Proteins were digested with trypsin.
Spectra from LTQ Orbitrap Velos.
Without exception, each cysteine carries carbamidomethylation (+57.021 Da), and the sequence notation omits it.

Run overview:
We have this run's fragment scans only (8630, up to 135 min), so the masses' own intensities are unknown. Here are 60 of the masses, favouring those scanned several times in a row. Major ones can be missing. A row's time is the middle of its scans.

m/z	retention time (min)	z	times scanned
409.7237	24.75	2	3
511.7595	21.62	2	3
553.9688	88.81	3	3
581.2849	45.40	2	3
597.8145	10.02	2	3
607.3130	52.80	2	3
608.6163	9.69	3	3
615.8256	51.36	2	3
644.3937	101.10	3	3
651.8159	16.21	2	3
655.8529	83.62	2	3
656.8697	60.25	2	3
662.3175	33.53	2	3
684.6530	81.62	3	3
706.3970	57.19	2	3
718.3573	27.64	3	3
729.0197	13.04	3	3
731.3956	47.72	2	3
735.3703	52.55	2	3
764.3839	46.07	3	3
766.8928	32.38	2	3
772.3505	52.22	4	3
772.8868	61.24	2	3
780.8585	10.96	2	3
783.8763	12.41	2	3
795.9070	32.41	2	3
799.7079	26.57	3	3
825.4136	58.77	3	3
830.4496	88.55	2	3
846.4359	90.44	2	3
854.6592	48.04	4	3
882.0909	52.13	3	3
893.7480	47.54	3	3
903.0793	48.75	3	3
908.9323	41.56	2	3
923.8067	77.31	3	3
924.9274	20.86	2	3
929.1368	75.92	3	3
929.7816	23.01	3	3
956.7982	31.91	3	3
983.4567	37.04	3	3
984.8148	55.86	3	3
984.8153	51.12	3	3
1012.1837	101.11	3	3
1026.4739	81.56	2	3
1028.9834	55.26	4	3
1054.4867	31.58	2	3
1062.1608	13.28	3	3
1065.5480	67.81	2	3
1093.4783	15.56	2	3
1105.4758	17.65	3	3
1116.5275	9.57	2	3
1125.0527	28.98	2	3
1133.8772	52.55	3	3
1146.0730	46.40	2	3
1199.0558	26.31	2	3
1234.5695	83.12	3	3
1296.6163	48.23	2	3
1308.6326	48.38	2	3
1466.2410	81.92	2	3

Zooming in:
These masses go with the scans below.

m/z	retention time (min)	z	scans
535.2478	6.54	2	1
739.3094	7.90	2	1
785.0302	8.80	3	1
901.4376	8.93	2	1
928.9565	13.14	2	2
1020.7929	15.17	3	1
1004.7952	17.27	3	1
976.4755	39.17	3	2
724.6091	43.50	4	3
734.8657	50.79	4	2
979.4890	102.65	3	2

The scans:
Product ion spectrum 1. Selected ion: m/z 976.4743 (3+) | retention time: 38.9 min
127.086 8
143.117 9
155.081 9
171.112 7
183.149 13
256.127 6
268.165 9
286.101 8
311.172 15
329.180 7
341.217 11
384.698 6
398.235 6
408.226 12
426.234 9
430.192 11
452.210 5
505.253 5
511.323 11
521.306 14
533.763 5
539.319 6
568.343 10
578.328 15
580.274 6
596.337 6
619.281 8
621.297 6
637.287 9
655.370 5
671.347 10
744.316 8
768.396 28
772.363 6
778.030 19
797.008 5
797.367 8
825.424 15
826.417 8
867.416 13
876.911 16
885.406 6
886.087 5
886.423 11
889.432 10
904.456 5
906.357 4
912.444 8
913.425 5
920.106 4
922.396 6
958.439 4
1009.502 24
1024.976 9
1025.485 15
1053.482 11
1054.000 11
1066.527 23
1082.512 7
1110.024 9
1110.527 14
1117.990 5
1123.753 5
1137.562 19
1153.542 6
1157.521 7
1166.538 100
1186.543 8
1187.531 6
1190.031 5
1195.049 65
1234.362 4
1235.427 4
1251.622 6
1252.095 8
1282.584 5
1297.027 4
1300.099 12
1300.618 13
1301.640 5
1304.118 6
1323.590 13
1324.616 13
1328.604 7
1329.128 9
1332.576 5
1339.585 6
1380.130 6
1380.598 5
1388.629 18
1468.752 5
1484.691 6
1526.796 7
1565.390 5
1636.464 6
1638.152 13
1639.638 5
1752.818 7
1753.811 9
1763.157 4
Interpretation: GLTGPIGP[+15.9949]P[+15.9949]GP[+15.9949]AGAP[+15.9949]GDKGEAGPSGPP[+15.9949]GPTGAR
Est. probability: 60%
Competing matches: GLTGPIGP[+15.9949]P[+15.9949]GPAGAP[+15.9949]GDKGEAGP[+15.9949]SGPP[+15.9949]GPTGAR 10%
Fragment matches (best match):
1166.538	y26 2+
1195.049	y27 2+
768.396	y8
1009.502	y11
1066.527	y12
1137.562	y13
825.424	y9
578.328	b7-H2O
311.172	b4-H2O
1025.485	y23 2+ isotope
1110.527	y25 2+ isotope
521.306	b6-H2O
408.226	b5-H2O
1300.099	y29 2+
886.423	y30 3+ isotope
511.323	a6
1053.482	y24 2+
430.192	int. DKGE
568.343	a7
671.347	y7
1024.976	y23 2+
426.234	b5
1110.024	y25 2+
155.081	int. GP
143.117	a2
268.165	int. GPI
912.444	y10
1186.543	y27-NH3 2+
127.086	int. GP-CO
286.101	int. P[+15.9949]GD
1157.521	y26-H2O 2+
329.180	b4
171.112	b2
1304.118	b30-H2O 2+
384.698	y8 2+
539.319	b6
596.337	b7
398.235	a5
256.127	int. TGP
505.253	y11 2+
886.087	y30 3+
533.763	y12 2+
452.210	int. PSGPP[+15.9949]

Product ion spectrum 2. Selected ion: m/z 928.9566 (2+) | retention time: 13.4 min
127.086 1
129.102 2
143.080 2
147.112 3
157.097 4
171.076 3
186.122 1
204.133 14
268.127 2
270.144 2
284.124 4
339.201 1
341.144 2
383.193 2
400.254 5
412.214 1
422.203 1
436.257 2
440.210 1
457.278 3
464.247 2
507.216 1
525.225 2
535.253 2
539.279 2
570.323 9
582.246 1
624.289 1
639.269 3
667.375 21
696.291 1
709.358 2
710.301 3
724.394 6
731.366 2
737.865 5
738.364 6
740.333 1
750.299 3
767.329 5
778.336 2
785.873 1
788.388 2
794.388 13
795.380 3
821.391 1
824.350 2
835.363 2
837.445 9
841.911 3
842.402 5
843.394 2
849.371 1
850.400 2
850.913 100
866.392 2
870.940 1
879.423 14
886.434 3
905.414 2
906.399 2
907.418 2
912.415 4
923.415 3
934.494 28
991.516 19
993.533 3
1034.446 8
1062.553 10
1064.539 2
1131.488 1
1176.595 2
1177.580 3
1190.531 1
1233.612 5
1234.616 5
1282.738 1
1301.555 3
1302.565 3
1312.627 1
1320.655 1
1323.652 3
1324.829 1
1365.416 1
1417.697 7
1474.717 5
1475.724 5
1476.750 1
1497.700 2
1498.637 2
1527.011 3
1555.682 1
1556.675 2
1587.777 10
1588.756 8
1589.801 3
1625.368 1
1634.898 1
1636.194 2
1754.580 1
Interpretation: VGP[+15.9949]P[+15.9949]GPSGNAGPP[+15.9949]GPP[+15.9949]GPVGK
Est. probability: 90%
Fragment matches:
850.913	y19 2+
934.494	y10
667.375	y7
991.516	y11
204.133	y2
879.423	y20 2+
794.388	y18 2+
1062.553	y12
1587.777	y18
837.445	y9
570.323	y6
1417.697	y16
724.394	y8
738.364	y17 2+ isotope
842.402	y19-NH3 2+
400.254	y4
1475.724	y17 isotope
1234.616	y14 isotope
1233.612	y14
737.865	y17 2+
1474.717	y17
284.124	int. GP[+15.9949]P[+15.9949]
157.097	b2
923.415	b11
841.911	y19-H2O 2+
171.076	int. GP[+15.9949]
457.278	y5
147.112	y1
268.127	int. P[+15.9949]GP
905.414	b11-H2O
341.144	int. GP[+15.9949]P[+15.9949]G
709.358	y16 2+
143.080	int. GP[+15.9949]-CO
129.102	a2
383.193	b4
906.399	b11-NH3
1176.595	y13
464.247	int. PP[+15.9949]GPV
270.144	b3
866.392	b10
525.225	int. P[+15.9949]P[+15.9949]GPSG
778.336	b9-NH3
422.203	b5-H2O
785.873	y18-NH3 2+
849.371	b10-NH3
624.289	b7
1320.655	y15
1190.531	b14
186.122	y2-H2O
440.210	b5

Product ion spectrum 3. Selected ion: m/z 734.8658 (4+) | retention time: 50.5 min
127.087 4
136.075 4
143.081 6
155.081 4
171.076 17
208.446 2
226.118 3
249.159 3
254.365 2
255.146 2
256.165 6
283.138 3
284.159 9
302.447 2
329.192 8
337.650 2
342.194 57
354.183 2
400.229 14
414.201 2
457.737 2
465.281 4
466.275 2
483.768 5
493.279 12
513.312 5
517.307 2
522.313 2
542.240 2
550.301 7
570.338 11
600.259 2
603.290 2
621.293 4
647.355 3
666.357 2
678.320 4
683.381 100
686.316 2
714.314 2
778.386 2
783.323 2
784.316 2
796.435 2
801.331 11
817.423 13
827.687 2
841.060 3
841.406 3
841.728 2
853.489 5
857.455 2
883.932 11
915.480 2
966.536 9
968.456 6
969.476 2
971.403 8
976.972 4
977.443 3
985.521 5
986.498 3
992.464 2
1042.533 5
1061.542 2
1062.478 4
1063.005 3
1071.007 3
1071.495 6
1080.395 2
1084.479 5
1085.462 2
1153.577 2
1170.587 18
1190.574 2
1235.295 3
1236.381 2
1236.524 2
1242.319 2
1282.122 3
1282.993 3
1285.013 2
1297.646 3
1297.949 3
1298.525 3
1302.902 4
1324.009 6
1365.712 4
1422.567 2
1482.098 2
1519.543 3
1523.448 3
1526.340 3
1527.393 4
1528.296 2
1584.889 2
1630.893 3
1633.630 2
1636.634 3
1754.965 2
Interpretation: GPAGPIGPP[+15.9949]GPAGQP[+15.9949]GDKGEGGSP[+15.9949]GLP[+15.9949]GIAGPR
Est. probability: 70%
Fragment matches:
683.381	y7
342.194	y7 2+
1170.587	b14
171.076	int. P[+15.9949]G
400.229	y4
817.423	b10
493.279	b6
883.932	y19 2+
570.338	y6
284.159	int. P[+15.9949]GL
966.536	y10
329.192	y3
550.301	b7
143.081	int. P[+15.9949]G-CO
985.521	b12
853.489	y9
1042.533	b13
513.312	y5
483.768	y10 2+
127.087	a2
155.081	b2
465.281	a6
1062.478	b25-NH3 2+
976.972	b23-H2O 2+
1071.007	b25 2+
283.138	b4
226.118	b3
647.355	b8
977.443	b23-NH3 2+
600.259	int. P[+15.9949]GDKGE
666.357	y7-NH3
1153.577	b14-NH3
255.146	y2-NH3

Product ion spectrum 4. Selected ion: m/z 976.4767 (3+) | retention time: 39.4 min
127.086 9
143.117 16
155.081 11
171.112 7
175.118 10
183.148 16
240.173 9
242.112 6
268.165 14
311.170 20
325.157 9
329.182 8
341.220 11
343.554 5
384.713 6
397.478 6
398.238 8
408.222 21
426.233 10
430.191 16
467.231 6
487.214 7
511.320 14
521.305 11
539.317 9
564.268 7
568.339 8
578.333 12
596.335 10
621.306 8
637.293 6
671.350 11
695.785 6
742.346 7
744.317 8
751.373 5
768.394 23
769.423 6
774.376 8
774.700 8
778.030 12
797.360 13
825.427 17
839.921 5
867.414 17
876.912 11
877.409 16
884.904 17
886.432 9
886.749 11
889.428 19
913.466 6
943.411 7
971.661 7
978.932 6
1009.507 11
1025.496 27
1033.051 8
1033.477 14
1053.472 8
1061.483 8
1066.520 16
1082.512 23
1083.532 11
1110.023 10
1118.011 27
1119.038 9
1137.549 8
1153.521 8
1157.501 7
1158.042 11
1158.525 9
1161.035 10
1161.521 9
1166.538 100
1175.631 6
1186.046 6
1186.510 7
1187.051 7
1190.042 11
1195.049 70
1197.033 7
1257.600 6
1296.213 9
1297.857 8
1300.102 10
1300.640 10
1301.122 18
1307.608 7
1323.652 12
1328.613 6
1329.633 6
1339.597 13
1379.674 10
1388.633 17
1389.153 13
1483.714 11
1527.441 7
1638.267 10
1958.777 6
Interpretation: GLTGPIGPP[+15.9949]GP[+15.9949]AGAP[+15.9949]GDKGEAGP[+15.9949]SGPP[+15.9949]GPTGAR
Est. probability: 30%
Fragment matches:
1166.538	y26 2+
1195.049	y27 2+
1025.496	y11
1118.011	y25 2+
768.394	y8
1082.512	y12
408.222	b5-H2O
311.170	b4-H2O
825.427	y9
430.191	int. DKGE
877.409	y19 2+ isotope
143.117	a2
511.320	a6
268.165	int. GPI
1339.597	y15
578.333	b7-H2O
1158.042	y26-NH3 2+
521.305	b6-H2O
155.081	int. GP
876.912	y19 2+
671.350	y7
175.118	y1
426.233	b5
1300.102	y29 2+
596.335	b7
539.317	b6
127.086	int. GP-CO
1061.483	y24 2+
568.339	a7
398.238	a5
329.182	b4
171.112	b2
1328.613	y30 2+
242.112	int. GP[+15.9949]A
1186.046	y27-H2O 2+
751.373	y8-NH3

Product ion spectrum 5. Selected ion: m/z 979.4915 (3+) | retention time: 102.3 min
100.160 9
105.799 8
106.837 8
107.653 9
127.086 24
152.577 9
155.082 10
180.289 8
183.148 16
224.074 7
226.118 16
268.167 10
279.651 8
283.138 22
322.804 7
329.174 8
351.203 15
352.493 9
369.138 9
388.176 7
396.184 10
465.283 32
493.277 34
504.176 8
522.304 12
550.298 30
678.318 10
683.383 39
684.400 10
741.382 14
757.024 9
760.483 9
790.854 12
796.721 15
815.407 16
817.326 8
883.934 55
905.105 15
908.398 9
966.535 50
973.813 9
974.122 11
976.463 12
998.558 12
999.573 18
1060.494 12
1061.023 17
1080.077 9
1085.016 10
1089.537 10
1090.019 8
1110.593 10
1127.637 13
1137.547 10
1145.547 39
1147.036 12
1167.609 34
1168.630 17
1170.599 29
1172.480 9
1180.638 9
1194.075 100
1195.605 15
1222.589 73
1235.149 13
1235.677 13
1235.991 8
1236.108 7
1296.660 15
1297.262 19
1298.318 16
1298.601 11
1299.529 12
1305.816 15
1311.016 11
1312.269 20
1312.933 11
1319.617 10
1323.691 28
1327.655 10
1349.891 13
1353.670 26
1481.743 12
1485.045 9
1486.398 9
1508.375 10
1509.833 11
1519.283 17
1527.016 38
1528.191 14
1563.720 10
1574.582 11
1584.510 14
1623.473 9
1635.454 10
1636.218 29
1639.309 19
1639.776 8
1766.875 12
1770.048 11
Interpretation: GPAGPIGPP[+15.9949]GPAGQP[+15.9949]GDKGEGGSP[+15.9949]GLP[+15.9949]GIAGPR
Est. probability: 35%
Fragment matches:
1194.075	y26 2+
1222.589	y27 2+
883.934	y19 2+
966.535	y10
683.383	y7
1145.547	y25 2+
493.277	b6
1167.609	y13
465.283	a6
550.298	b7
1170.599	b14
1353.670	y15
127.086	a2
283.138	b4
226.118	b3
1296.660	y14
741.382	y16 2+
522.304	a7
1766.875	y19
1481.743	y16
976.463	y21 2+
1110.593	y12
268.167	int. GPI
155.082	b2
396.184	int. P[+15.9949]GPAG
1327.655	y29 2+
973.813	prec-NH3 3+

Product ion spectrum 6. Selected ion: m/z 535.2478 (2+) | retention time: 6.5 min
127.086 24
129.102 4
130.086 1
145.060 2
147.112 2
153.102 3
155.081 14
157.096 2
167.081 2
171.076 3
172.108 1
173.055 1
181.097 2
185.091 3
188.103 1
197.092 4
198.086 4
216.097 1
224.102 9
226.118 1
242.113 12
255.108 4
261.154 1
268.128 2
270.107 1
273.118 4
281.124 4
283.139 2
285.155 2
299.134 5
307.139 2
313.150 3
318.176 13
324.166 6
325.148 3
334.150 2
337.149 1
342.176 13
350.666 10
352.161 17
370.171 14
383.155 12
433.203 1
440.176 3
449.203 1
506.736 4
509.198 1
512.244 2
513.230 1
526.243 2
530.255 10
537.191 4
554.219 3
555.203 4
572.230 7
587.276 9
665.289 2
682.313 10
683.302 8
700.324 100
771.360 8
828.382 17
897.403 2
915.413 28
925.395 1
Interpretation: GPSGAP[+15.9949]GPDGNK
Est. probability: 90%
Fragment matches:
700.324	y7
915.413	y10
127.086	a2
352.161	b5-H2O
828.382	y9
370.171	b5
155.081	b2
318.176	y3
342.176	a5
242.113	b3
383.155	int. P[+15.9949]GPD
530.255	y5
350.666	y7 2+
682.313	y7-H2O
587.276	y6
224.102	b3-H2O
771.360	y8
683.302	y7-NH3
299.134	b4
506.736	y11 2+
281.124	b4-H2O
129.102	y1-H2O
198.086	int. SGA-H2O
185.091	int. PS
313.150	int. PSGA
554.219	int. P[+15.9949]GPDGN
440.176	int. P[+15.9949]GPDG
171.076	int. P[+15.9949]G
268.128	int. P[+15.9949]GP
145.060	int. SG
512.244	y5-H2O
147.112	y1
897.403	y10-H2O
167.081	int. PS-H2O
157.096	int. PS-CO
526.243	prec-H2O 2+
261.154	y2
216.097	int. SGA
433.203	y4
270.107	int. GPD
513.230	y5-NH3
173.055	int. DG
449.203	y10-H2O 2+
130.086	y1-NH3

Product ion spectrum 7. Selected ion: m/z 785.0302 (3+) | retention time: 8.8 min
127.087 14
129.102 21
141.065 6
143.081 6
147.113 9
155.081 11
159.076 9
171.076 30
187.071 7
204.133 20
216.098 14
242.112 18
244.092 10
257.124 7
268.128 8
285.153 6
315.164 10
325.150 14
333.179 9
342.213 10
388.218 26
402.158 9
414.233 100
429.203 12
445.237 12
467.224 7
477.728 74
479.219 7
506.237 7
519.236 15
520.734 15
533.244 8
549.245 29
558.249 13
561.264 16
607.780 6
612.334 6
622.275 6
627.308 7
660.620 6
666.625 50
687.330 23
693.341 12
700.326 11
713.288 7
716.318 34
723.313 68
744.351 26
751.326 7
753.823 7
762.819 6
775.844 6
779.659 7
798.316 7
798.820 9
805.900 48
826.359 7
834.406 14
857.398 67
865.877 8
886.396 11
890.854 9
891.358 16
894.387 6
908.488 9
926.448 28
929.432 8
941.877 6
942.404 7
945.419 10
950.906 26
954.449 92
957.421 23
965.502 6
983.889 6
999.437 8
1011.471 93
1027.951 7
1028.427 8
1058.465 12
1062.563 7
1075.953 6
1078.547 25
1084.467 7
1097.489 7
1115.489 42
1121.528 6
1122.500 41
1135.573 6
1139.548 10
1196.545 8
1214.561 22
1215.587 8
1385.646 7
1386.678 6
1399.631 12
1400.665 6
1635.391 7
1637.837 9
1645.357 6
Interpretation: GDTGAKGEP[+15.9949]GATGVQGPP[+15.9949]GPAGEEGK
Est. probability: 70%
Fragment matches:
1011.471	y11
954.449	y10
477.728	y10 2+
857.398	y9
1115.489	b13
1122.500	y12-NH3
716.318	b8
171.076	int. P[+15.9949]G
549.245	b13-H2O 2+
744.351	y8
687.330	y7
957.421	b11
1214.561	b14
129.102	y1-H2O
204.133	y2
242.112	int. P[+15.9949]GA
561.264	y12-H2O 2+
520.734	b12-H2O 2+
519.236	y5
127.087	int. GP-CO
325.150	int. GPP[+15.9949]G
558.249	b13 2+
429.203	y9 2+
1058.465	b12
1399.631	b16
886.396	b10
155.081	int. GP
700.326	b16 2+
1139.548	y12
315.164	y3-H2O
402.158	b5
147.113	y1
159.076	int. TG
333.179	y3
268.128	int. GPP[+15.9949]
1196.545	b14-H2O
929.432	a11
1097.489	b13-H2O
479.219	b11 2+
257.124	b6-NH3 2+
187.071	int. GE
506.237	y11 2+
1121.528	y12-H2O
141.065	int. TG-H2O
143.081	int. P[+15.9949]G-CO
285.153	int. GVQ
607.780	b14 2+

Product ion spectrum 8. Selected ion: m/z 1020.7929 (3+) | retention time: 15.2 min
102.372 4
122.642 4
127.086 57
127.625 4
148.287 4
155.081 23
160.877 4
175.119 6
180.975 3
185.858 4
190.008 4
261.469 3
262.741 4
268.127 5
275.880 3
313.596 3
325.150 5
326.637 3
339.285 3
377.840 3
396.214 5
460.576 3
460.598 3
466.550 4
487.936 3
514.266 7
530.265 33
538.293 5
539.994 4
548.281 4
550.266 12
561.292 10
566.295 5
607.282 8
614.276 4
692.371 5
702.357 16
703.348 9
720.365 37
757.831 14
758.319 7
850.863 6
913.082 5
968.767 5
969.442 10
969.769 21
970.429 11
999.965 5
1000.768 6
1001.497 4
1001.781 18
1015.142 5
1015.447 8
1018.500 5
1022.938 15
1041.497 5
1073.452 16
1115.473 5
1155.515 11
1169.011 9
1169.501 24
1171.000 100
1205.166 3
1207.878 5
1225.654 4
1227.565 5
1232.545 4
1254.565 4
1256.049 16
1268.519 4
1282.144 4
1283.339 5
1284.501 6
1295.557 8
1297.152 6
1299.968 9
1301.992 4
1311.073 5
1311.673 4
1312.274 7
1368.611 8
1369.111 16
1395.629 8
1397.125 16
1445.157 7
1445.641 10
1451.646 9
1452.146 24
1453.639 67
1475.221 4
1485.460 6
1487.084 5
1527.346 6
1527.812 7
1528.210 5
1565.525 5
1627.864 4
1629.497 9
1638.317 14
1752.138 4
Interpretation: GPP[+15.9949]GPQGLP[+15.9949]GQP[+15.9949]GTAGEP[+15.9949]GRDGNP[+15.9949]GSDGQP[+15.9949]GR
Est. probability: 40%
Fragment matches:
1171.000	y24 2+
1453.639	y30 2+
127.086	a2
720.365	b8
530.265	y5
155.081	b2
1001.781	y31 3+
702.357	b8-H2O
1369.111	y28 2+ isotope
1397.125	y29 2+
1073.452	y11
1256.049	y26 2+
757.831	y15 2+
550.266	b6
703.348	b8-NH3
1368.611	y28 2+
607.282	b7
175.119	y1
850.863	y17 2+
1018.500	b11
692.371	a8
325.150	b4
566.295	int. P[+15.9949]GPQGL
268.127	b3
1311.073	y27-H2O 2+

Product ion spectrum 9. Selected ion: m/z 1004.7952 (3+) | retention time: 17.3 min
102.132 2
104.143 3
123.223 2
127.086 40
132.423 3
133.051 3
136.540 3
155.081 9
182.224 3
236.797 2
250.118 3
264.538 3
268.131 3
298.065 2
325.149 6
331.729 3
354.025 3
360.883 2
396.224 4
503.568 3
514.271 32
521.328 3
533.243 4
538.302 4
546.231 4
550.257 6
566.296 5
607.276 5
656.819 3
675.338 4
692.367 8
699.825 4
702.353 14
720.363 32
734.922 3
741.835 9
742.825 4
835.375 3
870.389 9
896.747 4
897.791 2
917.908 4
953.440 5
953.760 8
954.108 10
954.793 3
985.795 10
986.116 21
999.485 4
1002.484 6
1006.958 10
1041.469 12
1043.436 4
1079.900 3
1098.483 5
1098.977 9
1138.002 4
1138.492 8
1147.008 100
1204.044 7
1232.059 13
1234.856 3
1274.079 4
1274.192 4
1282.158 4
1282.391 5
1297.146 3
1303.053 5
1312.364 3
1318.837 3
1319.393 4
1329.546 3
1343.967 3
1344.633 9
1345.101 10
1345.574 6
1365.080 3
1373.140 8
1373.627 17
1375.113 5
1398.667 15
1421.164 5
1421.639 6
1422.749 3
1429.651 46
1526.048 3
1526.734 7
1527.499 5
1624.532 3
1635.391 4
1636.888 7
Interpretation: GPP[+15.9949]GPQGLPGQP[+15.9949]GTAGEP[+15.9949]GRDGNPGSDGQPGR
Est. probability: 35%
Fragment matches:
1147.008	y24 2+
1429.651	y30 2+
127.086	a2
514.271	y5
720.363	b8
702.353	b8-H2O
1232.059	y26 2+
1041.469	y11
741.835	y15 2+
1098.977	y23 2+ isotope
1344.633	b15
870.389	y18 2+
155.081	b2
1373.140	y29 2+
692.367	a8
1138.492	y12-H2O
550.257	b6
1002.484	b11
325.149	b4
607.276	b7
1098.483	y23 2+
953.440	y30 3+
1138.002	y24-H2O 2+
396.224	int. PQGL
250.118	b3-H2O
268.131	b3

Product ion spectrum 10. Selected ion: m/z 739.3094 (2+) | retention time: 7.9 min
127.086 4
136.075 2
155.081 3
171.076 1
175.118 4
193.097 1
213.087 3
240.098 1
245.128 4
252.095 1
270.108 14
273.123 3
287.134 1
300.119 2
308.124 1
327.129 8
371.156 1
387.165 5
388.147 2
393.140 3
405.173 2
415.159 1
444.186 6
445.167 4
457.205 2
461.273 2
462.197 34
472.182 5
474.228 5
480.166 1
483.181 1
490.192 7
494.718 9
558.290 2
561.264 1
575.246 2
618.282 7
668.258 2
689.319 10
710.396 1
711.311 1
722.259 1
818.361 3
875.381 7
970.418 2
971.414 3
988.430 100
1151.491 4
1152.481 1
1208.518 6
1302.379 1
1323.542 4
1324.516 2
Interpretation: GPDGYP[+15.9949]GEAGSP[+15.9949]GER
Est. probability: 75%
Fragment matches:
988.430	y10
462.197	a5
270.108	b3
689.319	y7
494.718	y10 2+
327.129	b4
490.192	b5
618.282	y6
875.381	y9
1208.518	y12
474.228	y4
472.182	b5-H2O
127.086	a2
1323.542	y13
1151.491	y11
175.118	y1
155.081	b2
213.087	int. PD
818.361	y8
300.119	int. P[+15.9949]GE
970.418	y10-H2O
457.205	y4-NH3
136.075	Imm-Y
287.134	y2-NH3
561.264	y5
252.095	b3-H2O
171.076	int. P[+15.9949]G
371.156	int. P[+15.9949]GEA

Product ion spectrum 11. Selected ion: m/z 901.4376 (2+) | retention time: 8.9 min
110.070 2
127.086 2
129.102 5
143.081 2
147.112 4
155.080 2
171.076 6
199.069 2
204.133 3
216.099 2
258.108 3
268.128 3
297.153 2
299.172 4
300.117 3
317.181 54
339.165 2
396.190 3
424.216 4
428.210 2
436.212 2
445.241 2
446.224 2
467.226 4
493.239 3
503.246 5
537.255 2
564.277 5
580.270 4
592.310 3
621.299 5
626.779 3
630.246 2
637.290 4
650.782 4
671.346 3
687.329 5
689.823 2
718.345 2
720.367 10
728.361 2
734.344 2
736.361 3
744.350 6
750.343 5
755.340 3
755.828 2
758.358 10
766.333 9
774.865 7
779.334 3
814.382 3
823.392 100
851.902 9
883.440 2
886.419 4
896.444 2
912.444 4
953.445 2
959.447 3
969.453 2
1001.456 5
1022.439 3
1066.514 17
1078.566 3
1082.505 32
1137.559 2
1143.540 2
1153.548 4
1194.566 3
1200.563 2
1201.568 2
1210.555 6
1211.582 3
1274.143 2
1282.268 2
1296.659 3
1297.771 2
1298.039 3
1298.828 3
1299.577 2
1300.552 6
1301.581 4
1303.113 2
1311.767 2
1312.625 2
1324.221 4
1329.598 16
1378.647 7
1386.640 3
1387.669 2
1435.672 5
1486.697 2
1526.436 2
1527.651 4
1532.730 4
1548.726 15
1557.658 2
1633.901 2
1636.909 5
Interpretation: VGPP[+15.9949]GPAGAP[+15.9949]GPAGP[+15.9949]AGEP[+15.9949]GK
Est. probability: 75%
Fragment matches:
823.392	y19 2+
317.181	y3
1082.505	y12
1548.726	y18
720.367	b9
851.902	y20 2+
774.865	y18 2+
1378.647	y16
1210.555	y14
744.350	y8
171.076	int. P[+15.9949]G
503.246	y5
1435.672	y17
687.329	y7
129.102	a2
912.444	y10
1153.548	y13
424.216	b5
299.172	y3-H2O
467.226	int. P[+15.9949]GPAGA
147.112	y1
300.117	int. GEP[+15.9949]
258.108	int. AGE
268.128	int. GPP[+15.9949]
396.190	int. P[+15.9949]GPAG
493.239	int. PP[+15.9949]GPAG
814.382	y19-H2O 2+
204.133	y2
592.310	b7
127.086	int. GP-CO
428.210	y4-H2O
155.080	int. GP
143.081	int. P[+15.9949]G-CO
297.153	int. PAGA
689.823	y16 2+
339.165	int. P[+15.9949]GPA
446.224	y4
969.453	y11
718.345	y17 2+

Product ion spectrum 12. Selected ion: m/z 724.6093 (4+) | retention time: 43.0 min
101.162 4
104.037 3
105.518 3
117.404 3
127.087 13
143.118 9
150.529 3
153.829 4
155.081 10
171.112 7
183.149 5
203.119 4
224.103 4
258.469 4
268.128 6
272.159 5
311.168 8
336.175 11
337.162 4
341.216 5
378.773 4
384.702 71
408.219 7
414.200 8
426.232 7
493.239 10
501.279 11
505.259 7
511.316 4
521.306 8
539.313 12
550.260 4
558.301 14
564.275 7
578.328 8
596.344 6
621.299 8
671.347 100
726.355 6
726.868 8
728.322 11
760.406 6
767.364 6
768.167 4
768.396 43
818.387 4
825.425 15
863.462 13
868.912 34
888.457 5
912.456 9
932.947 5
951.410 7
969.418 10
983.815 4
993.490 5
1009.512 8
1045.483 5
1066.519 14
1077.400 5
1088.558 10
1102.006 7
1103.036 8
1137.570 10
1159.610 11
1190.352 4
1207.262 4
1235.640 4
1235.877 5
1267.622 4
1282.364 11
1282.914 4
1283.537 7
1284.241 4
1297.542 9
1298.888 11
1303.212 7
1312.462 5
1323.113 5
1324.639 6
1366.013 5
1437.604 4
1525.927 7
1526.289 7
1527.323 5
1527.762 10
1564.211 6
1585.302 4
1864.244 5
Interpretation: GLTGPIGPP[+15.9949]GPAGAP[+15.9949]GDKGEAGPSGPP[+15.9949]GPTGAR
Est. probability: 70%
Fragment matches:
671.347	y7
384.702	y8 2+
768.396	y8
868.912	y19 2+
825.425	y9
1066.519	y12
558.301	y6
127.087	int. GP-CO
863.462	b10
539.313	b6
501.279	y5
1159.610	b14
336.175	y7 2+
1088.558	b13
493.239	int. PP[+15.9949]GPAG
155.081	int. GP
1137.570	y13
143.118	a2
912.456	y10
521.306	b6-H2O
578.328	b7-H2O
414.200	int. P[+15.9949]GDK
1009.512	y11
311.168	b4-H2O
426.232	b5
171.112	b2
505.259	y11 2+
1102.006	y25 2+
408.219	b5-H2O
596.344	b7
726.355	y16 2+
767.364	y26 3+
268.128	int. GPP[+15.9949]
272.159	b3
1045.483	y24 2+
932.947	y21 2+

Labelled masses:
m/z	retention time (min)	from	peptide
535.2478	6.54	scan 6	GPSGAP[+15.9949]GPDGNK
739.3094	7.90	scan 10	GPDGYP[+15.9949]GEAGSP[+15.9949]GER (uncertain)
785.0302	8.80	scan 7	GDTGAKGEP[+15.9949]GATGVQGPP[+15.9949]GPAGEEGK (uncertain)
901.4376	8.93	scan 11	VGPP[+15.9949]GPAGAP[+15.9949]GPAGP[+15.9949]AGEP[+15.9949]GK (uncertain)
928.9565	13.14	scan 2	VGP[+15.9949]P[+15.9949]GPSGNAGPP[+15.9949]GPP[+15.9949]GPVGK
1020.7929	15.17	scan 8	GPP[+15.9949]GPQGLP[+15.9949]GQP[+15.9949]GTAGEP[+15.9949]GRDGNP[+15.9949]GSDGQP[+15.9949]GR (only a guess)
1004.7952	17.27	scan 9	GPP[+15.9949]GPQGLPGQP[+15.9949]GTAGEP[+15.9949]GRDGNPGSDGQPGR (only a guess)
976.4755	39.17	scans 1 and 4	GLTGPIGP[+15.9949]P[+15.9949]GP[+15.9949]AGAP[+15.9949]GDKGEAGPSGPP[+15.9949]GPTGAR (uncertain)
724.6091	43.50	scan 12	GLTGPIGPP[+15.9949]GPAGAP[+15.9949]GDKGEAGPSGPP[+15.9949]GPTGAR (uncertain)
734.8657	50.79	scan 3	GPAGPIGPP[+15.9949]GPAGQP[+15.9949]GDKGEGGSP[+15.9949]GLP[+15.9949]GIAGPR (uncertain)
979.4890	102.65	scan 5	GPAGPIGPP[+15.9949]GPAGQP[+15.9949]GDKGEGGSP[+15.9949]GLP[+15.9949]GIAGPR (only a guess)